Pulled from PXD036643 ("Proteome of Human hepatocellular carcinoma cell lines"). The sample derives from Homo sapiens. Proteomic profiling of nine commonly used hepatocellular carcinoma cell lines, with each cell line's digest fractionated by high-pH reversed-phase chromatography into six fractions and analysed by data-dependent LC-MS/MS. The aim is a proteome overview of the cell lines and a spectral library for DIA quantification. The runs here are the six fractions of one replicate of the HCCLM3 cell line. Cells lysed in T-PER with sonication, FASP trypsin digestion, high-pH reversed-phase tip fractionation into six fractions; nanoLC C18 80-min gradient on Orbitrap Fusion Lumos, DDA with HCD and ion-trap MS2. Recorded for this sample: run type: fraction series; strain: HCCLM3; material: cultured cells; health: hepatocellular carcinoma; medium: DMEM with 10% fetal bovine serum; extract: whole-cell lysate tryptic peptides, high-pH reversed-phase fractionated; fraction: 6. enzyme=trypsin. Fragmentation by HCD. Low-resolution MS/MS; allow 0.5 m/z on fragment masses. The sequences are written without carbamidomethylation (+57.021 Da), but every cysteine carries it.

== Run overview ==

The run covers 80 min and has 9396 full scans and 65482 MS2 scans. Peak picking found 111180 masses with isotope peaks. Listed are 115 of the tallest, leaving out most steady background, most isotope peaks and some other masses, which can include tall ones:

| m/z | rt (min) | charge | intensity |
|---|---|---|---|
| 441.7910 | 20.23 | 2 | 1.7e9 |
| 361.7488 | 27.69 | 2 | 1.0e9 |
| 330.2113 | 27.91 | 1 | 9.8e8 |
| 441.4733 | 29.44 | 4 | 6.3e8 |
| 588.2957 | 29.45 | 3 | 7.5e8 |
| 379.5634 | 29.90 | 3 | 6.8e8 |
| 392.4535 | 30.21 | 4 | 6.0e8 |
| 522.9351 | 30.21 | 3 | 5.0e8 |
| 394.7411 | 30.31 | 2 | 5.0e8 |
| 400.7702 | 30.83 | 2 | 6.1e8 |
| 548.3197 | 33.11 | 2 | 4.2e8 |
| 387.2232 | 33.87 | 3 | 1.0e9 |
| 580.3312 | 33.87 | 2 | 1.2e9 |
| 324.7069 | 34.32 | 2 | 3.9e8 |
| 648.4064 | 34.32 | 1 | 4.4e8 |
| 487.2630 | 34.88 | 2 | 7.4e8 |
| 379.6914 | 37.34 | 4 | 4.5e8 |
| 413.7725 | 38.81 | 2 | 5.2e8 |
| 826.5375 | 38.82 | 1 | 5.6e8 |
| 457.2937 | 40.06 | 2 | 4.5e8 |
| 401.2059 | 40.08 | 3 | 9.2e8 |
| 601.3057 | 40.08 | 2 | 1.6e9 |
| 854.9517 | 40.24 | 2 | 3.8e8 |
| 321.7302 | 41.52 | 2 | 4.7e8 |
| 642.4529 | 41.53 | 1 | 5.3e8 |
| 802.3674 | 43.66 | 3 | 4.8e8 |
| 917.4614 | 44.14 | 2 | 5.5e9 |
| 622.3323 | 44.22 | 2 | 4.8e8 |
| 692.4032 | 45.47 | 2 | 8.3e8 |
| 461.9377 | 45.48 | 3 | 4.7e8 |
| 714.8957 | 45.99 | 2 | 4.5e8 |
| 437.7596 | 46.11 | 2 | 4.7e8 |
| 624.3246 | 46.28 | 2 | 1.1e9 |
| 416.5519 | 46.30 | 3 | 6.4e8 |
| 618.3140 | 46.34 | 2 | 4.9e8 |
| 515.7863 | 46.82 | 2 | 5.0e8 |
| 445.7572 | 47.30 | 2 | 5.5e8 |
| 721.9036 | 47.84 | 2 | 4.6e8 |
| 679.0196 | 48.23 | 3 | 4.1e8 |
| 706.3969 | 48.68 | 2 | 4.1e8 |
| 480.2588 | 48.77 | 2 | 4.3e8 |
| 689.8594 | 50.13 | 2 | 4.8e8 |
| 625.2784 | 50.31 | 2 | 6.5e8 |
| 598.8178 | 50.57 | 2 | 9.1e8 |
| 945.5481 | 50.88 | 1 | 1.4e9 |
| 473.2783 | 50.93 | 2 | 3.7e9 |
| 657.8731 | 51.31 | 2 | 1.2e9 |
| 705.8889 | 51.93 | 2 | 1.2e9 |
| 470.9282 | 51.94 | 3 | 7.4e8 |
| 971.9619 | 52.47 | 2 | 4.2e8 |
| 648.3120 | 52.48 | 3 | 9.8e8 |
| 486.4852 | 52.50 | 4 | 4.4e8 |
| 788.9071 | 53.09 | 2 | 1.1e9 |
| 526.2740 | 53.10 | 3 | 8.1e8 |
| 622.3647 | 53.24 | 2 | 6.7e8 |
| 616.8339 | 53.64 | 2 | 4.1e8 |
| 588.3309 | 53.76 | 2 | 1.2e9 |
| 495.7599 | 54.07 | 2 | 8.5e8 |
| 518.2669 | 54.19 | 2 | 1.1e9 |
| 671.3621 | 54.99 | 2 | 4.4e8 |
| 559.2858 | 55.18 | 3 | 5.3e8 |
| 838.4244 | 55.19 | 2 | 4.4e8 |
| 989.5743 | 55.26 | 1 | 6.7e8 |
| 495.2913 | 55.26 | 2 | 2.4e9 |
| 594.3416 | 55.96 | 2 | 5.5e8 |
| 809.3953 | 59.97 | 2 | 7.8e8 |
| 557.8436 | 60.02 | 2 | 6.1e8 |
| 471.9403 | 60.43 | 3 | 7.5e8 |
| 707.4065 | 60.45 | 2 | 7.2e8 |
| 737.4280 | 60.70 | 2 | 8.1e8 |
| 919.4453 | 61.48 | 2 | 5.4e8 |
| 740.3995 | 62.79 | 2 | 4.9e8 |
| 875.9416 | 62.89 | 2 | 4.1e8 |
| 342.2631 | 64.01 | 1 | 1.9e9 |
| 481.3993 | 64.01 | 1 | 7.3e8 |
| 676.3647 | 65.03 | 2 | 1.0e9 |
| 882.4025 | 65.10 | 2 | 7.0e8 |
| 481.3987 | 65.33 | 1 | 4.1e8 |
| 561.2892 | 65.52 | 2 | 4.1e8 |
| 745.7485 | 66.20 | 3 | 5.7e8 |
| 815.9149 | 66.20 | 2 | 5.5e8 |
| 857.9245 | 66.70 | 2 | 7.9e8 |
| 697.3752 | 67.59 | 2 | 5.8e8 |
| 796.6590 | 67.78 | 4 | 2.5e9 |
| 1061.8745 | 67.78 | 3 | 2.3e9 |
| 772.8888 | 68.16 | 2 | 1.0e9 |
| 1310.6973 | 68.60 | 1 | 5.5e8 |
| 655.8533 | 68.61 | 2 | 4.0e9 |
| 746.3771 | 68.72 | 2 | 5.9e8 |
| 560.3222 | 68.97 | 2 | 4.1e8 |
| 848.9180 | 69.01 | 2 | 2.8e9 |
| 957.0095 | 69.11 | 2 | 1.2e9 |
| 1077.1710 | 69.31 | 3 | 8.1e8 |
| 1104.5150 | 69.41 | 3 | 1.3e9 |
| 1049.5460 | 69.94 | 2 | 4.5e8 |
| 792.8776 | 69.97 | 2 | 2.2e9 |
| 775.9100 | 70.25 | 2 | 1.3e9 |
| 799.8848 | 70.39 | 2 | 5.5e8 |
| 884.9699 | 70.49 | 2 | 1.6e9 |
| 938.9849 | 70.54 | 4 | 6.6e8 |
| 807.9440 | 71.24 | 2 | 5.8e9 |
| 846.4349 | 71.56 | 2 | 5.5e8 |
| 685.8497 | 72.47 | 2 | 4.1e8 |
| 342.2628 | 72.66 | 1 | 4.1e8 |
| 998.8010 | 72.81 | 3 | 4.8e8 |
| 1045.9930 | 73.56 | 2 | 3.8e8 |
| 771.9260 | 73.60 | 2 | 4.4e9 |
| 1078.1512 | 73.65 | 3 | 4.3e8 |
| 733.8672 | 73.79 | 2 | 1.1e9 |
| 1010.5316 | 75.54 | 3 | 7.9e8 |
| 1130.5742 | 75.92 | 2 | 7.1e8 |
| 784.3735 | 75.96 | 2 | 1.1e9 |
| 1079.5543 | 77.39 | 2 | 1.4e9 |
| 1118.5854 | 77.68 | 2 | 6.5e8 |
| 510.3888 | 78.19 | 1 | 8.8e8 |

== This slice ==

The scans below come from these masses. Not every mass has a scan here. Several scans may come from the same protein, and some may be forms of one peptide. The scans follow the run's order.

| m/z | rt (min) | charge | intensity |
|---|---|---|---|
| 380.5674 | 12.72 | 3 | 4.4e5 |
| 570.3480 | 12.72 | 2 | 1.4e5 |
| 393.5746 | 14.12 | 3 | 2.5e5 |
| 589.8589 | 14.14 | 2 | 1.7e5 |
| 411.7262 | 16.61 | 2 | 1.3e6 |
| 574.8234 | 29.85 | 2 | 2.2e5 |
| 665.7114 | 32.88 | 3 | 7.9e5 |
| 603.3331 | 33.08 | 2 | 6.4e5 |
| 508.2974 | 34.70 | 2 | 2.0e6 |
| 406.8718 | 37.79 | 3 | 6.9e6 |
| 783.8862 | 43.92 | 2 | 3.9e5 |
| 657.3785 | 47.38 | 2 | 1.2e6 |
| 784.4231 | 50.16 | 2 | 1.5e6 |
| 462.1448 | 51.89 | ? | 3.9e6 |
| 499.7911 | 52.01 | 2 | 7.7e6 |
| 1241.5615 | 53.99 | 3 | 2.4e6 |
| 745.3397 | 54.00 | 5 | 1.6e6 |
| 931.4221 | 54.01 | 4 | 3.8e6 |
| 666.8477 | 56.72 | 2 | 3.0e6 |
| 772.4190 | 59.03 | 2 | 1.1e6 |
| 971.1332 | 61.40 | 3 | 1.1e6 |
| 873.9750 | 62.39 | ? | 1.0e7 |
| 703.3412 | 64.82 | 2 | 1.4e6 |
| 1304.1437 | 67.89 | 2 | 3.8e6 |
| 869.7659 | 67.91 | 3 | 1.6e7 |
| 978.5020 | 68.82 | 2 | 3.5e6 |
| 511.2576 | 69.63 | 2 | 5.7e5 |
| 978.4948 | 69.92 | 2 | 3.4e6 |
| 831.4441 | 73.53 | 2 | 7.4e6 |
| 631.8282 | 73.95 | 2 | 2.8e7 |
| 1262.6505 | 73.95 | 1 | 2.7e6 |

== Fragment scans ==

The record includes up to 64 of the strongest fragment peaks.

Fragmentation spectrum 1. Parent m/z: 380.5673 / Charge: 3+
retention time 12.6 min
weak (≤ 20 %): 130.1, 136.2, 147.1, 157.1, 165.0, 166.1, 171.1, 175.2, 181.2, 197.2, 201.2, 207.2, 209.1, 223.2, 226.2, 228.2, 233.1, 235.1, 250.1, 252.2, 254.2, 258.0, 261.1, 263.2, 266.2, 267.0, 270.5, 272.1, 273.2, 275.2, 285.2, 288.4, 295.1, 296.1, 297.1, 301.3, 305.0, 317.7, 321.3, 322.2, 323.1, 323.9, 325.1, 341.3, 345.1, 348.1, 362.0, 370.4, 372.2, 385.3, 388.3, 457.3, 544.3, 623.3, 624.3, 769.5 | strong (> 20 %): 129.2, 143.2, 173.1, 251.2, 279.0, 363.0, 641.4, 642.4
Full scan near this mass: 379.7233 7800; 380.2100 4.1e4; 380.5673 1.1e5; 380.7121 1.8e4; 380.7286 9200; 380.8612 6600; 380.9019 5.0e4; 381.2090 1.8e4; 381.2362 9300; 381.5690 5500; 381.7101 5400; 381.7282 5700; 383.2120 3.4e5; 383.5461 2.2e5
Marked peaks: y1 at 175.2, y4 at 457.3, y5 at 544.3, y6 at 641.4, y6++ at 321.3, y7 at 769.5, y7++ at 385.3, b2 at 171.1, b5++ at 250.1, y1-H2O at 157.1, y6-NH3 at 624.3, a2 at 143.2, y2 or b3 at 272.1, y6 iso1 at 642.4
Sequence: GLTVKPSGKPR, probability 0.99

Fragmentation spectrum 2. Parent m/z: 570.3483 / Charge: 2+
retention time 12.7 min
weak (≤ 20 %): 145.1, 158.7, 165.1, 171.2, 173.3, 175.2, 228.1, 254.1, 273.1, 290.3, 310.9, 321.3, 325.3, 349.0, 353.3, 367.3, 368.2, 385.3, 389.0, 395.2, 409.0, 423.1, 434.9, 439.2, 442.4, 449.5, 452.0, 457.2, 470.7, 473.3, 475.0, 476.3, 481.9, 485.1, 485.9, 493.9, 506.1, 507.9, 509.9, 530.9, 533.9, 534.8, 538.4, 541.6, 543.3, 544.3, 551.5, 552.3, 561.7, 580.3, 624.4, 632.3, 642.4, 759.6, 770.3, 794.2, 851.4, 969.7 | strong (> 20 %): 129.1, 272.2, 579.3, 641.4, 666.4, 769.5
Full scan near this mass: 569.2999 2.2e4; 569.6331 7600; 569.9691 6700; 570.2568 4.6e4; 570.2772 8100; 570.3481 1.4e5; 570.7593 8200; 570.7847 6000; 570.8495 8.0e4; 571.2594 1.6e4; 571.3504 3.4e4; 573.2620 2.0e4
Same neutral mass as scan 1, at another charge and at about the same time. Shared peaks include that scan's b2, y1, y4, y5, y6, y6++, y7 and y7++.
Marked peaks: y1 at 175.2, y4 at 457.2, y5 at 544.3, y6 at 641.4, y6++ at 321.3, y7 at 769.5, y7++ at 385.3, y9 at 969.7, b2 at 171.2, y6-NH3 at 624.4, y9-H2O++ at 476.3, b4-H2O at 353.3, b6-NH3 at 579.3, b7-NH3 at 666.4, b9-NH3 at 851.4, b3-H2O or y2-H2O at 254.1, y2 or b3 at 272.2, b6-NH3 iso1 at 580.3, y6 iso1 at 642.4, y7 iso1 at 770.3
Sequence: GLTVKPSGKPR, probability 0.99

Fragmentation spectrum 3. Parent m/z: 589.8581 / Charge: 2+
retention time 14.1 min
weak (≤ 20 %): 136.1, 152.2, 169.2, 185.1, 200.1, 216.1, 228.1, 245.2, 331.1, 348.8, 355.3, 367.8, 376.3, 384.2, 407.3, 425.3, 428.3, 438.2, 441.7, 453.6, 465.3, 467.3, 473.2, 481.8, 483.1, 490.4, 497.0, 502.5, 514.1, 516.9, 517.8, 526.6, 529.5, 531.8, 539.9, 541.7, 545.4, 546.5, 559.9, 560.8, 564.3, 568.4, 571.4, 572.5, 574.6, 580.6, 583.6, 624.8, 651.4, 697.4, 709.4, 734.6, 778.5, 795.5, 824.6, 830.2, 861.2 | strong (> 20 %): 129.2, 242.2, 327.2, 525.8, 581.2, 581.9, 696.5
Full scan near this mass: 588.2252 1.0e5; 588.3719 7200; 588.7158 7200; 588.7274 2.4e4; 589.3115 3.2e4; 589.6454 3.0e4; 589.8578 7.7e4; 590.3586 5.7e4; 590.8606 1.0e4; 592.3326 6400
Marked peaks: y3 at 331.1, y4 at 428.3, y7 at 795.5, b2 at 228.1, b3 at 384.2, b9++ at 516.9, y1-H2O at 129.2, y7-NH3 at 778.5, a2 or y2-H2O at 200.1, prec-H2O++ at 581.2
Sequence: NLRPNRPLAK, probability 0.98

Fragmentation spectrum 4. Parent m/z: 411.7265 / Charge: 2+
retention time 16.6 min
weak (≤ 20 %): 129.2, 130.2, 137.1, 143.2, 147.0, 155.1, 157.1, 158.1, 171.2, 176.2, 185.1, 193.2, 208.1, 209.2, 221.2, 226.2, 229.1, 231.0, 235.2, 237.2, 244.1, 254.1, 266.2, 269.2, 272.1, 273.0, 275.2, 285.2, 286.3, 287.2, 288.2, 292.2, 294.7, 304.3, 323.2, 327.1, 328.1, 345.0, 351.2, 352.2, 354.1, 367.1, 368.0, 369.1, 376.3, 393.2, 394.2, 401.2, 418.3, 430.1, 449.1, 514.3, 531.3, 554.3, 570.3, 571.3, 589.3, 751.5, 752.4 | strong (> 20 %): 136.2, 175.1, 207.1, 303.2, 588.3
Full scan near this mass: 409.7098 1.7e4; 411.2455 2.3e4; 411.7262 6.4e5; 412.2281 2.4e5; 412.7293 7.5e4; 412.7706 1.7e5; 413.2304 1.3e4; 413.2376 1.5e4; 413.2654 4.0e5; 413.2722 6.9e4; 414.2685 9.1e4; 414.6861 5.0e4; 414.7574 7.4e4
Marked peaks: y1 at 175.1, y2 at 303.2, y3 at 418.3, y4 at 531.3, y5 at 588.3, y5++ at 294.7, y6 at 751.5, y6++ at 376.3, b2 at 235.2, b3 at 292.2, y1-H2O at 157.1, y1-NH3 at 158.1, y2-H2O at 285.2, y4-NH3 at 514.3, y5-H2O at 570.3, a2 at 207.1, Imm-Y at 136.2, y5 iso1 at 589.3, y6 iso1 at 752.4
Sequence: AYGLDKR, probability 0.99

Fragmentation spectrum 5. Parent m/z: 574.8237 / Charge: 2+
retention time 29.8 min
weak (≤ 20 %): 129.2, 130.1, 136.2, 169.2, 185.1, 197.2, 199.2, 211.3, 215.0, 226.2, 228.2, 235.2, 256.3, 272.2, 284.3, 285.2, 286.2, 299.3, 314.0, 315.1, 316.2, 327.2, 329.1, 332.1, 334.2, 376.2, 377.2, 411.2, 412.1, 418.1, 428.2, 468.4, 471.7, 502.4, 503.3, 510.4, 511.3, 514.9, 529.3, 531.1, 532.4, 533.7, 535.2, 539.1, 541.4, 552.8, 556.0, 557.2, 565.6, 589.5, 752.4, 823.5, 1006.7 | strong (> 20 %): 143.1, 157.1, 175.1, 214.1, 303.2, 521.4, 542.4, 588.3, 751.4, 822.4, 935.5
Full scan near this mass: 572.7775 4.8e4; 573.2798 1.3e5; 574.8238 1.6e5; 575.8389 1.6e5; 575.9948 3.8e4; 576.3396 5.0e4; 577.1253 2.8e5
Against scan 4, this peptide measures about 326.19 Da heavier. The peaks in common include scan 4's y1, y2, y3, y5, y6 and y6++.
Marked peaks: y1 at 175.1, y2 at 303.2, y3 at 418.1, y5 at 588.3, y6 at 751.4, y6++ at 376.2, y7 at 822.4, y8 at 935.5, y8++ at 468.4, y9 at 1006.7, b2 at 143.1, b3 at 214.1, b4 at 327.2, y1-H2O at 157.1, y2-H2O at 285.2, Imm-Y at 136.2, y6 iso1 at 752.4, y7 iso1 at 823.5
Sequence: AAAIAYGLDKR, probability 0.99

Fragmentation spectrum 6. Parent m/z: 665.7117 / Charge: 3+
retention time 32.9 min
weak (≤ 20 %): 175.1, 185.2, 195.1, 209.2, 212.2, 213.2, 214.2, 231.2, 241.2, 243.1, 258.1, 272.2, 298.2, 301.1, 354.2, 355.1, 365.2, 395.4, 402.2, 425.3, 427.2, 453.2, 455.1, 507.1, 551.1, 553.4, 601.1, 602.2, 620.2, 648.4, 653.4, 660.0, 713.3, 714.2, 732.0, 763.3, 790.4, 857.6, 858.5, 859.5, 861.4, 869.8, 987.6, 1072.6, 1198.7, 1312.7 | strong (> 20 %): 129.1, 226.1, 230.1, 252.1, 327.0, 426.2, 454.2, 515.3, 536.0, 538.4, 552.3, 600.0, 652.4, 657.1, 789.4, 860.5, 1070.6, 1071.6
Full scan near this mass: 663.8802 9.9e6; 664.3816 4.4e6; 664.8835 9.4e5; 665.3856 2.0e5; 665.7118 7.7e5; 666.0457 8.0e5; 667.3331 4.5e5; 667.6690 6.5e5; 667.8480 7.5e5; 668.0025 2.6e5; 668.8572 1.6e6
Marked peaks: y1 at 175.1, y3 at 402.2, y4 at 515.3, y5 at 652.4, y6 at 789.4, y6++ at 395.4, y7 at 860.5, y9 at 1070.6, y9++ at 536.0, y10 at 1198.7, y10++ at 600.0, y11 at 1312.7, y11++ at 657.1, y12++ at 713.3, y13++ at 763.3, y16++ at 869.8, b2 at 258.1, y2-NH3 at 272.2, b4-H2O at 354.2, b4-NH3 at 355.1, b5-H2O at 453.2, b6-H2O at 552.3, b14-H2O++ at 732.0, a2 at 230.1, b5-NH3 or b9-H2O++ at 454.2, prec-H2O+++ at 660.0, y5 iso1 at 653.4, y6 iso1 at 790.4, y7 iso1 at 861.4, y9 iso1 at 1071.6
Sequence: QEGGVVINKPIAHHLLNR, probability 0.99

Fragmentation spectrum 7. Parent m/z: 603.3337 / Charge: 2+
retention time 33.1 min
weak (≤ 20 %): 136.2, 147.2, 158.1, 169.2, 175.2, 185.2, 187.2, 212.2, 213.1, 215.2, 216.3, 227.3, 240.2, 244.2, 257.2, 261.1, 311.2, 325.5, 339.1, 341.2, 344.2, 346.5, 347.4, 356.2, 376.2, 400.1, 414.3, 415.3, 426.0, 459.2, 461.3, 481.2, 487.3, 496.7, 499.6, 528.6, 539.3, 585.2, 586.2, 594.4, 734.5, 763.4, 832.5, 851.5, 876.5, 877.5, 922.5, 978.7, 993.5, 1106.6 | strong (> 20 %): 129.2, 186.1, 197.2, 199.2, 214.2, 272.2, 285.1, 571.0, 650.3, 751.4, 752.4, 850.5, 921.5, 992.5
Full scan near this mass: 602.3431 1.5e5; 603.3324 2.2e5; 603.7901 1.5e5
Marked peaks: y1 at 175.2, y2 at 272.2, y3 at 400.1, y4 at 487.3, y5 at 650.3, y6 at 751.4, y6++ at 376.2, y7 at 850.5, y7++ at 426.0, y8 at 921.5, y8++ at 461.3, y9 at 992.5, y9++ at 496.7, y10 at 1106.6, b2 at 214.2, b3 at 285.1, b4 at 356.2, y1-NH3 at 158.1, y6-NH3 at 734.5, y7-H2O at 832.5, b2-NH3 at 197.2, b4-NH3 at 339.1, b6-NH3 at 539.3, a2 at 186.1, a3 at 257.2, prec-H2O++ at 594.4, Imm-Y at 136.2, y6 iso1 at 752.4, y7 iso1 at 851.5, y8 iso1 at 922.5, y9 iso1 at 993.5
Sequence: VNAAVTYSKPR, probability 0.99

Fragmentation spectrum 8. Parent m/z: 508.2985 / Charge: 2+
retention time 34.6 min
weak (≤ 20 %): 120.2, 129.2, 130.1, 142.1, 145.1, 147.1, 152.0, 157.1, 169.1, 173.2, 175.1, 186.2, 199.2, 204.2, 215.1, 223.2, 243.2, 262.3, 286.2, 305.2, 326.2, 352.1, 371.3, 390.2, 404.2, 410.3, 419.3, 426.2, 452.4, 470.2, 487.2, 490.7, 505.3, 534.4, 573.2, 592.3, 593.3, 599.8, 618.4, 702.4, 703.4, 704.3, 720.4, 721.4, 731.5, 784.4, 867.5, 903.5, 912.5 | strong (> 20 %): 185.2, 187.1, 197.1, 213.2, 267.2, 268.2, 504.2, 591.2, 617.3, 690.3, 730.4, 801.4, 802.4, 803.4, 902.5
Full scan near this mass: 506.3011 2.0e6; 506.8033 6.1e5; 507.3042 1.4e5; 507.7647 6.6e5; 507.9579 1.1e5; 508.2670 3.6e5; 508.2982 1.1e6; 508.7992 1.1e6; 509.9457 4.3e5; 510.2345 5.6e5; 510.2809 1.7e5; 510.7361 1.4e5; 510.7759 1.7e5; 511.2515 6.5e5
Marked peaks: y1 at 175.1, y2 at 262.3, y3 at 390.2, y4 at 504.2, y5 at 617.3, y6 at 730.4, y7 at 801.4, y8 at 902.5, b2 at 215.1, b3 at 286.2, y1-H2O at 157.1, y4-NH3 at 487.2, y7-NH3 at 784.4, b2-H2O at 197.1, b3-H2O at 268.2, a2 at 187.1, a4 at 371.3, y4 iso1 at 505.3, y5 iso1 at 618.4, y6 iso1 at 731.5, y7 iso1 at 802.4, y8 iso1 at 903.5
Sequence: LTALLNQSR, probability 0.99

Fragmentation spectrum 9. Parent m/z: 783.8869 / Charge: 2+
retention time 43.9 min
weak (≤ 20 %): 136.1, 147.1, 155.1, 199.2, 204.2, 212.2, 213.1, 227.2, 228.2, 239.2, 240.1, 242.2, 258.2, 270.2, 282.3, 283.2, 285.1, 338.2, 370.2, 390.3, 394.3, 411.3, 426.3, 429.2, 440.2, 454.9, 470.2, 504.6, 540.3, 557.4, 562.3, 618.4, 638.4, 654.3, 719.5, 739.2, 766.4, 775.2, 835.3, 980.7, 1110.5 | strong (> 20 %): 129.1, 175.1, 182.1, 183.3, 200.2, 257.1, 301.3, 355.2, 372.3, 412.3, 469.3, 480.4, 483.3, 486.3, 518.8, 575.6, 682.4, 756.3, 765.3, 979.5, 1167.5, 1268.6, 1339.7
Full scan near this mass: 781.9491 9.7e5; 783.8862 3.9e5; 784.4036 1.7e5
Marked peaks: y1 at 175.1, y4 at 480.4, y9 at 979.5, y10 at 1110.5, y11 at 1167.5, y12 at 1268.6, y13 at 1339.7, b5-NH3 at 440.2, a2 at 200.2, a4 at 372.3, a5 at 429.2, prec-H2O++ at 775.2, y9 iso1 at 980.7
Sequence: QVATGMGSNQITFGR, probability 0.99

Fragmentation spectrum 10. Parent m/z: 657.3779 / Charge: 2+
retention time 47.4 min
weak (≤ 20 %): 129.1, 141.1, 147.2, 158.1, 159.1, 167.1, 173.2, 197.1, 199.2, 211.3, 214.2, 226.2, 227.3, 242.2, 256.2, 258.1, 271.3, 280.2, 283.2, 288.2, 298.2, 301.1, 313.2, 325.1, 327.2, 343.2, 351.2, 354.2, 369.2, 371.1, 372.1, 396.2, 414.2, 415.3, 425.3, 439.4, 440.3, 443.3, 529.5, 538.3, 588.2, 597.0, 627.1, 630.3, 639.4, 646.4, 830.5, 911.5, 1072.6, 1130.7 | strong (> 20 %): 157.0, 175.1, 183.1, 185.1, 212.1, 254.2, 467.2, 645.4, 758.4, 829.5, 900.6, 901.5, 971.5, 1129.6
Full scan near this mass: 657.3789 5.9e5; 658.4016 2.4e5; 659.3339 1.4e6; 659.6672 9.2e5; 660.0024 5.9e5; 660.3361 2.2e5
Marked peaks: y1 at 175.1, y2 at 288.2, y6 at 645.4, y7 at 758.4, y8 at 829.5, y9 at 900.6, y10 at 971.5, y11 at 1072.6, y12 at 1129.6, b2 at 185.1, b3 at 242.2, b4 at 343.2, b5 at 414.2, y3-H2O at 369.2, b2-H2O at 167.1, b4-H2O at 325.1, b5-H2O at 396.2, b6-H2O at 467.2, b7-H2O at 538.3, a3 at 214.2, a2 or y1-H2O at 157.0, y6 iso1 at 646.4, y8 iso1 at 830.5, y9 iso1 at 901.5, y12 iso1 at 1130.7
Sequence: ALGTAAALGSNVIR, probability 0.99

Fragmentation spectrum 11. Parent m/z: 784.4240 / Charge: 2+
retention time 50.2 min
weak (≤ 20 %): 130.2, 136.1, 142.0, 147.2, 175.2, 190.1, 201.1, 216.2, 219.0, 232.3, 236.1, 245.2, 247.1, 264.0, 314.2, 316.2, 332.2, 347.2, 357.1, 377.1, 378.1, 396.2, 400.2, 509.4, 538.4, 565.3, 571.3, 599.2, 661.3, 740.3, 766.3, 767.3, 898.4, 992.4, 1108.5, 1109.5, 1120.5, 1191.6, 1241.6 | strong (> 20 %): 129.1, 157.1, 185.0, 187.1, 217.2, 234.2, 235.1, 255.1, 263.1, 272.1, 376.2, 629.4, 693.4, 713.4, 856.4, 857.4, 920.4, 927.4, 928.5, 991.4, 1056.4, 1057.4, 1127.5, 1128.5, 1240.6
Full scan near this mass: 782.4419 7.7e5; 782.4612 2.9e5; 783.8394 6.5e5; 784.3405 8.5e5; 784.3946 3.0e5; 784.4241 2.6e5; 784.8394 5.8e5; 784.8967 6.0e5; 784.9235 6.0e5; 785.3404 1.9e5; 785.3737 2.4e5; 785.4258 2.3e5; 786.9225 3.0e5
Marked peaks: y1 at 147.2, y2 at 234.2, y3 at 347.2, b6 at 599.2, b7 at 713.4, b11 at 1108.5, y1-H2O at 129.1, y2-H2O at 216.2, y2-NH3 at 217.2, b4-H2O at 357.1, a6 at 571.3, b11 iso1 at 1109.5
Sequence: ATTTSHNPLANILSK, probability 0.70

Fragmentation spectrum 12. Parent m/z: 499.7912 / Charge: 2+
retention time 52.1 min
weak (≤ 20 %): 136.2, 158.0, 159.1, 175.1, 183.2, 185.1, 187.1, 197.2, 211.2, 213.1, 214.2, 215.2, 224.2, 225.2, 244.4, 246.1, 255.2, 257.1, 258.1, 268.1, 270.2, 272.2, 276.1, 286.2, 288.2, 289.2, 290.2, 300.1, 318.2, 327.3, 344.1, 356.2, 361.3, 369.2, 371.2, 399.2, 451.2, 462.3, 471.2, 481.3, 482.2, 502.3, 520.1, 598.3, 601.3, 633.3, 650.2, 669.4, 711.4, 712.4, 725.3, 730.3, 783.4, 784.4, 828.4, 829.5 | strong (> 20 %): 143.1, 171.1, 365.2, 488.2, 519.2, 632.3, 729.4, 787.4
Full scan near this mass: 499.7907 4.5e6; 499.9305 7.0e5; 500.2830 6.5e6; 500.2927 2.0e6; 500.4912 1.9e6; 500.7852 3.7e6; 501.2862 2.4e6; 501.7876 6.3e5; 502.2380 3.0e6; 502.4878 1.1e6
Marked peaks: y1 at 175.1, y2 at 361.3, y4 at 519.2, y5 at 632.3, y6 at 729.4, y6++ at 365.2, y7 at 828.4, b2 at 171.1, b3 at 270.2, y1-NH3 at 158.0, y2-NH3 at 344.1, y4-NH3 at 502.3, y6-H2O at 711.4, y6-NH3 at 712.4, a2 at 143.1, Imm-W at 159.1, y4 iso1 at 520.1, y5 iso1 at 633.3, y6 iso1 at 730.3, y7 iso1 at 829.5
Sequence: AVVPLGTWR, probability 0.99

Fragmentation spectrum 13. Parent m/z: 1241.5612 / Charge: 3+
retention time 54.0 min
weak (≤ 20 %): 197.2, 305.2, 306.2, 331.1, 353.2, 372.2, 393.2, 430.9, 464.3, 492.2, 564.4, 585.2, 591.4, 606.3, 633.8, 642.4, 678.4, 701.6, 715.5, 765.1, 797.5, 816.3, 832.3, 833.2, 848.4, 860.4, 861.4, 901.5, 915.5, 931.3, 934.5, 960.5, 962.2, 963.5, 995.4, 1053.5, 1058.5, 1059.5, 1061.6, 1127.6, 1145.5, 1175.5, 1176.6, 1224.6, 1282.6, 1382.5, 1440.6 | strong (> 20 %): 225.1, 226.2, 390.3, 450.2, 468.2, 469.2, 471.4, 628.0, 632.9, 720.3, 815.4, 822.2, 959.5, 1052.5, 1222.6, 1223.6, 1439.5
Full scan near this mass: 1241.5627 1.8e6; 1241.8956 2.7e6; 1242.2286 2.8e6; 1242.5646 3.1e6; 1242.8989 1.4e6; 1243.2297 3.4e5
Marked peaks: y3 at 390.3, y5 at 606.3, y6 at 720.3, y7 at 848.4, y8 at 995.4, y9 at 1052.5, y11 at 1222.6, y12 at 1382.5, y13 at 1439.5, b2 at 225.1, b3 at 353.2, b4 at 468.2, b8 at 860.4, b8++ at 430.9, b9 at 959.5, b10 at 1058.5, b11 at 1145.5, b12 at 1282.6, b13++ at 715.5, b14++ at 765.1, b15++ at 822.2, b4-H2O at 450.2, b11-H2O at 1127.6, a2 at 197.2, a8 at 832.3, b4 iso1 at 469.2, b8 iso1 at 861.4, b9 iso1 at 960.5, y9 iso1 at 1053.5, y11 iso1 at 1223.6, y13 iso1 at 1440.6
Sequence: HSQDPGTHVVSHFVNWETPQGCGLGFQNSEQSR, probability 0.99

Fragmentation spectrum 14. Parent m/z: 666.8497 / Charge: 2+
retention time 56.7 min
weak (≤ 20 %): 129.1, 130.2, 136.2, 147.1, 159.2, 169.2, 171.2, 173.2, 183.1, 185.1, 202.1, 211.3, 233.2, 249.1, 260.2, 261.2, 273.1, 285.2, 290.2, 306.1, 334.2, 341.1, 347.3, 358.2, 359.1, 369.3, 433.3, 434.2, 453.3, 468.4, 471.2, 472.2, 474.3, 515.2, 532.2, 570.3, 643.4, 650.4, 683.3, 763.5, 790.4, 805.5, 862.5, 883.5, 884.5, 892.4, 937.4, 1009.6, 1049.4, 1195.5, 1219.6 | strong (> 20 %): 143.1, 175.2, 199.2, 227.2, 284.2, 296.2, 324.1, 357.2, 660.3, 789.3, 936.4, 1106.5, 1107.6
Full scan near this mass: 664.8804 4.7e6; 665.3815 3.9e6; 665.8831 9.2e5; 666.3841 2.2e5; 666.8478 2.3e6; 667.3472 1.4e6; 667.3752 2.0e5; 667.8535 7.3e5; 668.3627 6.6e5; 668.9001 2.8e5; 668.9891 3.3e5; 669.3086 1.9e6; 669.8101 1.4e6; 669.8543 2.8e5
Marked peaks: y1 at 147.1, y2 at 260.2, y3 at 347.3, y4 at 434.2, y6 at 650.4, y7 at 763.5, y8 at 862.5, y9 at 1009.6, y10 at 1195.5, b2 at 324.1, b3 at 471.2, b4 at 570.3, b5 at 683.3, y1-H2O at 129.1, y5-NH3 at 532.2, b2-H2O at 306.1, b3-H2O at 453.3, a2 at 296.2, Imm-W at 159.2
Sequence: HWFVLTDSSLK, probability 0.99

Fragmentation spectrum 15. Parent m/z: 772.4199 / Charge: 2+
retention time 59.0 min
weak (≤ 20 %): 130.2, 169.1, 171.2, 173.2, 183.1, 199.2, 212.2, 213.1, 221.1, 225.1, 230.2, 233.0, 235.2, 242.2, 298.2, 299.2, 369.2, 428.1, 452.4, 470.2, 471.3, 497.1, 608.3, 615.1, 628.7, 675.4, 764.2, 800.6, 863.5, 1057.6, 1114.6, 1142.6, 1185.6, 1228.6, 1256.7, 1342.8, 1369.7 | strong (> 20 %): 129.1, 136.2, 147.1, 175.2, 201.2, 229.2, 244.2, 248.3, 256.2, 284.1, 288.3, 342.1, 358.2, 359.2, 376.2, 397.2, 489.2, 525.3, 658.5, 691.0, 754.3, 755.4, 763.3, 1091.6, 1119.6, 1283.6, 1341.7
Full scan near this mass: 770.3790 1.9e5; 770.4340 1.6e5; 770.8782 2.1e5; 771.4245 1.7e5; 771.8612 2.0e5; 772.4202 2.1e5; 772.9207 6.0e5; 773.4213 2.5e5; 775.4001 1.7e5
Marked peaks: y1 at 175.2, y2 at 288.3, y3 at 359.2, y11++ at 658.5, b2 at 229.2, b3 at 358.2, b10 at 1185.6, b11 at 1256.7, b12 at 1369.7, a2 at 201.2, y4-NH3 or b4-NH3 at 470.2, b9 or y9 at 1057.6, prec-H2O++ at 763.3
Sequence: EVEELKSELQAIR, probability 0.95

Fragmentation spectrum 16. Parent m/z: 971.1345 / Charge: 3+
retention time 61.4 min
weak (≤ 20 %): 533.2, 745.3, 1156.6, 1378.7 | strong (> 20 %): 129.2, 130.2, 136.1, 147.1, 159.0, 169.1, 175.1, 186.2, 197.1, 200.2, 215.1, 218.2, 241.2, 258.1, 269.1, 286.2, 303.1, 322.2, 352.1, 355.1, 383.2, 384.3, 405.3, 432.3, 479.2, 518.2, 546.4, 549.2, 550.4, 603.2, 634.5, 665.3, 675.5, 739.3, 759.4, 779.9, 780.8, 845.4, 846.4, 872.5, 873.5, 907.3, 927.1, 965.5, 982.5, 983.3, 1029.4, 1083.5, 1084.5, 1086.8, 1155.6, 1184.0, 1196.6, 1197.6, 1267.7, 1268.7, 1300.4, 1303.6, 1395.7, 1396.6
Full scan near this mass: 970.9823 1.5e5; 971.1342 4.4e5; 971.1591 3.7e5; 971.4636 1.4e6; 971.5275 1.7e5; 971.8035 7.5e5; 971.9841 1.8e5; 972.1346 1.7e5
Marked peaks: nothing assigned
Sequence: none found

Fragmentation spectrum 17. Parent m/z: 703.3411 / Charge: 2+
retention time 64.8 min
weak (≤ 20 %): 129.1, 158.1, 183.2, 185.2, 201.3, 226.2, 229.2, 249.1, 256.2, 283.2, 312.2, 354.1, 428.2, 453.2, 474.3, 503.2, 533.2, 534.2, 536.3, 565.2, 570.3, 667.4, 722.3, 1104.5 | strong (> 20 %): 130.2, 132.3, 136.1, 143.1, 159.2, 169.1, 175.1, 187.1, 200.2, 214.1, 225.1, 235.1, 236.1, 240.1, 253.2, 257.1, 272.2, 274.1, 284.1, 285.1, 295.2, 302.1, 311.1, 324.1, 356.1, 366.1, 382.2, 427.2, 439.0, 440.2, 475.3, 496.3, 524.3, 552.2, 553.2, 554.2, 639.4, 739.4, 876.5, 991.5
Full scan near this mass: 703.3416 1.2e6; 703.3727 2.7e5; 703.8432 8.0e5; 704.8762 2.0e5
Marked peaks: y1 at 175.1, y2 at 312.2, y4 at 553.2, y5 at 739.4, y6 at 876.5, y6++ at 439.0, y7 at 991.5, y7++ at 496.3, y8 at 1104.5, b2 at 302.1, b5 at 667.4, y1-NH3 at 158.1, y2-NH3 at 295.2, y4-NH3 at 536.3, y5-NH3 at 722.3, b2-H2O at 284.1, a2 at 274.1, Imm-W at 159.2, y4 iso1 at 554.2
Sequence: DWLDHWLQHR, probability 0.99

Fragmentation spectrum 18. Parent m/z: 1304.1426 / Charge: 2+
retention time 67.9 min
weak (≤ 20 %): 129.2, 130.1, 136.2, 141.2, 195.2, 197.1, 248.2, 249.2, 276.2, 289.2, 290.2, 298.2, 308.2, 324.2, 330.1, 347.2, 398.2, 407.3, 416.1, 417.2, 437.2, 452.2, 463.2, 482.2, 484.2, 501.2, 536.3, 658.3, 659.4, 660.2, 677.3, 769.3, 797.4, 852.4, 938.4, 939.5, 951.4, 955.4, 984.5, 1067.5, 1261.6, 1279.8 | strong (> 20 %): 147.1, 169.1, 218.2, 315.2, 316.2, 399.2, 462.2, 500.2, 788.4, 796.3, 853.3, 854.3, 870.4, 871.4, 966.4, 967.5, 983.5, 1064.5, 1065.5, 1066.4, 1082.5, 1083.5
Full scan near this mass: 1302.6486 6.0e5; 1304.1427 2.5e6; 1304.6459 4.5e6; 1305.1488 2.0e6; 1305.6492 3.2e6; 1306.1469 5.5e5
Marked peaks: y1 at 147.1, y2 at 218.2, y3 at 315.2, y4 at 462.2, b2 at 276.2, b3 at 347.2, b8 at 870.4, b9 at 983.5, b10 at 1082.5, y3-NH3 at 298.2, b3-NH3 at 330.1, b4-H2O at 416.1, b4-NH3 at 417.2, b6-H2O at 658.3, b6-NH3 at 659.4, b7-NH3 at 796.3, b8-H2O at 852.4, b8-NH3 at 853.3, b10-H2O at 1064.5, b10-NH3 at 1065.5, b12-NH3 at 1261.6, a2 at 248.2, a9 at 955.4, b9-NH3 or y17++ at 966.4, b7-NH3 iso1 at 797.4, b8-NH3 iso1 at 854.3, b8 iso1 at 871.4, b9 iso1 at 984.5, b10-NH3 iso1 at 1066.4
Sequence: QFASLEHGIVPVTSDCQYLFPAK, probability 0.99

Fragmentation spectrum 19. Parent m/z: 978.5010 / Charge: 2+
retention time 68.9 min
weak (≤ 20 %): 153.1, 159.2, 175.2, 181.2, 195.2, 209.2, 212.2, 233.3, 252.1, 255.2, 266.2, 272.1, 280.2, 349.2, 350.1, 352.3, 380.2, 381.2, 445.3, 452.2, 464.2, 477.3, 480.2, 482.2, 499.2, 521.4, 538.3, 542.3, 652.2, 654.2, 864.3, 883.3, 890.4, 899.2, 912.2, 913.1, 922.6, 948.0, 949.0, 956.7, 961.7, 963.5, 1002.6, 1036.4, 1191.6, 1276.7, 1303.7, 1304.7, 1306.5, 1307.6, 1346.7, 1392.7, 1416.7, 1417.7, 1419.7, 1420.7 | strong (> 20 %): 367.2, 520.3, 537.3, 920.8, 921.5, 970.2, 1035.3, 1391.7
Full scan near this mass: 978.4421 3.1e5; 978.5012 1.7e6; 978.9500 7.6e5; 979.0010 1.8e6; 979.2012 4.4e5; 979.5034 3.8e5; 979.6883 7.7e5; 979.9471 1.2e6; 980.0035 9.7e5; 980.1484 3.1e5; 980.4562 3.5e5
Marked peaks: y1 at 175.2, y2 at 272.1, y5 at 537.3, y9 at 921.5, y16++ at 864.3, y17++ at 920.8, b3 at 367.2, b4 at 480.2, b9 at 1035.3, b13 at 1419.7, y2-NH3 at 255.2, y5-NH3 at 520.3, y13-NH3 at 1346.7, b2-H2O at 212.2, b3-H2O at 349.2, a4 at 452.2, a13 at 1391.7, b12 or y12 at 1306.5, y5-NH3 iso1 at 521.4, y5 iso1 at 538.3, y9 iso1 at 922.6, b9 iso1 at 1036.4, b13 iso1 at 1420.7
Sequence: DNHLLGTFDLTGIPPAPR plus a sodium ion in place of a proton (+21.982 Da), site not determined, probability 0.90

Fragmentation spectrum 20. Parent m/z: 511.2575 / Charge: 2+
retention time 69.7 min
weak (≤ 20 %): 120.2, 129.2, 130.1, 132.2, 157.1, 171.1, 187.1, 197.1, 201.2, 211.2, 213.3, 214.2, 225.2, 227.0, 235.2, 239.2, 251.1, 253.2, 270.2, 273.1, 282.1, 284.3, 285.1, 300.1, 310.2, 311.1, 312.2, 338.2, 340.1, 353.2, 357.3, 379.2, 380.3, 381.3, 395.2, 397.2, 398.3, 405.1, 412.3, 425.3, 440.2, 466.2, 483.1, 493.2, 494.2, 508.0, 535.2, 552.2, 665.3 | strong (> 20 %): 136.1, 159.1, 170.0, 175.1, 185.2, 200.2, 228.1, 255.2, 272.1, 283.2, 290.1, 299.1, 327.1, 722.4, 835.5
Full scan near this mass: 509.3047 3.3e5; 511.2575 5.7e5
Marked peaks: y1 at 175.1, y2 at 290.1, y3 at 405.1, y4 at 552.2, y5 at 665.3, y6 at 722.4, y7 at 835.5, b2 at 300.1, b3 at 357.3, y1-H2O at 157.1, y4-NH3 at 535.2, b2-H2O at 282.1, a2 at 272.1, Imm-F at 120.2
Sequence: WLGLFDDR, probability 0.99

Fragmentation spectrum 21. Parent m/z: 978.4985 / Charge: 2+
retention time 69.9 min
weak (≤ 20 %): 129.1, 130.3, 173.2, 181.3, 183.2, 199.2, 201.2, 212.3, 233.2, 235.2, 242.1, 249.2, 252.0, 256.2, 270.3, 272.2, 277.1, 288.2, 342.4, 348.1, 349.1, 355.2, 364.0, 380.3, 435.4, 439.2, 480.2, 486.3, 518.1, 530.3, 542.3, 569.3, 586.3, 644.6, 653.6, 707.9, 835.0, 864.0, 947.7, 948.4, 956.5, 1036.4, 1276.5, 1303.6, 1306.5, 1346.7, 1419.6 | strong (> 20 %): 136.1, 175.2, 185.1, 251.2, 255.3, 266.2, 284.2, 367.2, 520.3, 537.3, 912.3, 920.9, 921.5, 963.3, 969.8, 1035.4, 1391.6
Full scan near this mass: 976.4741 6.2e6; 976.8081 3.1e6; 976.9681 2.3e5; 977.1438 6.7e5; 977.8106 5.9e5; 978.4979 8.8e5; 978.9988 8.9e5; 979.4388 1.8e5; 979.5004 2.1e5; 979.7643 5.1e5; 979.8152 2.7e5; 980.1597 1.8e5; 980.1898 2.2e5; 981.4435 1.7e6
Marked peaks: nothing assigned
Sequence: unassigned

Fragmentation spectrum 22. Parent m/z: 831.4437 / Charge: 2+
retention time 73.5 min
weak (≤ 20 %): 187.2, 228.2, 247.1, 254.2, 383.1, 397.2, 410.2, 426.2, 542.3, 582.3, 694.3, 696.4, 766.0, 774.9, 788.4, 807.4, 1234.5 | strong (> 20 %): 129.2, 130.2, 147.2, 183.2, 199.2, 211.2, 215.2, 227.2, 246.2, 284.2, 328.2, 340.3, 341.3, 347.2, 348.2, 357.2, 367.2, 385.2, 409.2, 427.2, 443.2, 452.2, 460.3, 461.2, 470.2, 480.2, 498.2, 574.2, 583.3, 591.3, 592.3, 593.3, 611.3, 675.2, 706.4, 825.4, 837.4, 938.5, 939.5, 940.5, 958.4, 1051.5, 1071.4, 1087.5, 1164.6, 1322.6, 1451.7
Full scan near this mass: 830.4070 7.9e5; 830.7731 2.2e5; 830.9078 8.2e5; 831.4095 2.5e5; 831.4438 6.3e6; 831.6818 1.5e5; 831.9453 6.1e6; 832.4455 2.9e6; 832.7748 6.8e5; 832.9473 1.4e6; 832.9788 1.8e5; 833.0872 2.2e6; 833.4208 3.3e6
Marked peaks: y1 at 147.2, y2 at 246.2, y3 at 347.2, y4 at 460.3, y5 at 591.3, y6 at 706.4, y7 at 837.4, y8 at 938.5, y9 at 1051.5, y10 at 1164.6, y12 at 1322.6, y13 at 1451.7, y14++ at 774.9, b2 at 211.2, b3 at 340.3, b4 at 397.2, b5 at 498.2, b6 at 611.3, b8 at 825.4, b10 at 1071.4, y1-H2O at 129.2, y4-NH3 at 443.2, y14-H2O++ at 766.0, b5-H2O at 480.2, b6-H2O at 593.3, b8-H2O at 807.4, a2 at 183.2, a7 at 696.4, y8 iso1 at 939.5
Sequence: IPEGTILTMDMLTVK, probability 0.99

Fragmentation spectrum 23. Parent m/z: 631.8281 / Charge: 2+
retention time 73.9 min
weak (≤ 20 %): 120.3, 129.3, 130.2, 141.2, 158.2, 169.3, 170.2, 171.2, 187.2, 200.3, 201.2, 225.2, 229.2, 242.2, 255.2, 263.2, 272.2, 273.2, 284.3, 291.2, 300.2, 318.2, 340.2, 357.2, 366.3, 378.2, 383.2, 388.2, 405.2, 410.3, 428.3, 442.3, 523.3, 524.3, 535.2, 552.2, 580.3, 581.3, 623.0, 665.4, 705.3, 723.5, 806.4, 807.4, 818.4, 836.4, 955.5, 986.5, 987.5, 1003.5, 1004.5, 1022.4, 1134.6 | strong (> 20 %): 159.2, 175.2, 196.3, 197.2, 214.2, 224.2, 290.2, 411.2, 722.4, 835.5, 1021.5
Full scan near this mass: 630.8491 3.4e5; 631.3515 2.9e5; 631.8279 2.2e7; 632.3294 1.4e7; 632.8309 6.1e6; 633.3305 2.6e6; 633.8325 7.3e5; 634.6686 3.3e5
Relative to scan 20, this peptide measures about 241.14 Da heavier. The peaks in common include scan 20's y1, y2, y3, y4, y5, y6 and y7.
Marked peaks: y1 at 175.2, y2 at 290.2, y3 at 405.2, y4 at 552.2, y5 at 665.4, y6 at 722.4, y7 at 835.5, y8 at 1021.5, y9 at 1134.6, b2 at 242.2, b3 at 428.3, y1-NH3 at 158.2, y2-H2O at 272.2, y3-NH3 at 388.2, y4-NH3 at 535.2, y6-NH3 at 705.3, y7-NH3 at 818.4, y8-H2O at 1003.5, y8-NH3 at 1004.5, b2-H2O at 224.2, b3-H2O at 410.3, b3-NH3 at 411.2, b4-H2O at 523.3, b4-NH3 at 524.3, b5-H2O at 580.3, b5-NH3 at 581.3, b8-H2O at 955.5, a2 at 214.2, prec-H2O++ at 623.0, Imm-W at 159.2, y6 iso1 at 723.5, y7 iso1 at 836.4, y8 iso1 at 1022.4
Sequence: QIWLGLFDDR, probability 0.99

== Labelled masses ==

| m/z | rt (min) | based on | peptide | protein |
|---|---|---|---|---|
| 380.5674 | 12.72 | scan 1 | GLTVKPSGKPR | MLPH |
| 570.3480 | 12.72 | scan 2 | GLTVKPSGKPR | MLPH |
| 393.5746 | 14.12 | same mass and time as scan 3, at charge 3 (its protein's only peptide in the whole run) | NLRPNRPLAK | TRIM11 (rests on one peptide) |
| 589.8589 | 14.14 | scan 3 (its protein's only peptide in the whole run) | NLRPNRPLAK | TRIM11 (rests on one peptide) |
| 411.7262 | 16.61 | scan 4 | AYGLDKR | HSPA5 |
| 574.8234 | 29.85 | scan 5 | AAAIAYGLDKR | HSPA5 |
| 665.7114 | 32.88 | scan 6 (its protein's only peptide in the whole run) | QEGGVVINKPIAHHLLNR | AP4B1 (rests on one peptide) |
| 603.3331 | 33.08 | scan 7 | VNAAVTYSKPR | ATP5MG |
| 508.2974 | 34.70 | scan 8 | LTALLNQSR | TRIOBP |
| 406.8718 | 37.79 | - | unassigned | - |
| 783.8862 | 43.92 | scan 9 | QVATGMGSNQITFGR | EPN2 |
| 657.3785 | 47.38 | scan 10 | ALGTAAALGSNVIR | MLPH |
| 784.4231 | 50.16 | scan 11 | ATTTSHNPLANILSK (uncertain) | RPRD2, if the peptide is right |
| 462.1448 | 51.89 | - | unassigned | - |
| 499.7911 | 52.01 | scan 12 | AVVPLGTWR | EBP |
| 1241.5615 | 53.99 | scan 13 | HSQDPGTHVVSHFVNWETPQGCGLGFQNSEQSR | NOL11 |
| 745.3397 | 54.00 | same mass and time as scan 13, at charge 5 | HSQDPGTHVVSHFVNWETPQGCGLGFQNSEQSR | NOL11 |
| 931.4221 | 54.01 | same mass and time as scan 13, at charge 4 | HSQDPGTHVVSHFVNWETPQGCGLGFQNSEQSR | NOL11 |
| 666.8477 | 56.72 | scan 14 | HWFVLTDSSLK | TRIOBP |
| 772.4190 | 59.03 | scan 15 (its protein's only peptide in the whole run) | EVEELKSELQAIR | GCC1 (rests on one peptide) |
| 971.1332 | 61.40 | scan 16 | unassigned | - |
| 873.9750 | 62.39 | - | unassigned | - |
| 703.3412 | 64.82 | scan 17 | DWLDHWLQHR | STEAP3 |
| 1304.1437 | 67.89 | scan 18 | QFASLEHGIVPVTSDCQYLFPAK | THOC5 |
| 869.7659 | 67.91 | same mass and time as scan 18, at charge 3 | QFASLEHGIVPVTSDCQYLFPAK | THOC5 |
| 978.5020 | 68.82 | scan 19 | DNHLLGTFDLTGIPPAPR plus a sodium ion in place of a proton (+21.982 Da), site not determined | HSPA5 |
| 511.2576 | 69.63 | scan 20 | WLGLFDDR | AGFG1 |
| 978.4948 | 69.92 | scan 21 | unassigned | - |
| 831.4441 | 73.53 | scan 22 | IPEGTILTMDMLTVK | NANS |
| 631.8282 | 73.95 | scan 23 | QIWLGLFDDR | AGFG1 |
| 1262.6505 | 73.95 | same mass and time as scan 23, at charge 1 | QIWLGLFDDR | AGFG1 |

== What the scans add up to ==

- Scans 1, 2 and 10: 2 peptides of Melanophilin (MLPH, Q9BV36). These scans cover residues 286-299 and 497-507 of its 600 residues.
- Scans 4, 5 and 19: 3 peptides of Endoplasmic reticulum chaperone BiP (HSPA5, P11021). These scans cover residues 204-214 and 475-492 of its 654 residues.
- Scans 8 and 14: 2 peptides of TRIO and F-actin-binding protein (TRIOBP, Q9H2D6). These scans cover residues 1810-1820 and 2046-2054 of its 2365 residues.
- Scans 20 and 23: 2 peptides of Arf-GAP domain and FG repeat-containing protein 1 (AGFG1, P52594). These scans cover residues 91-100 of its 562 residues.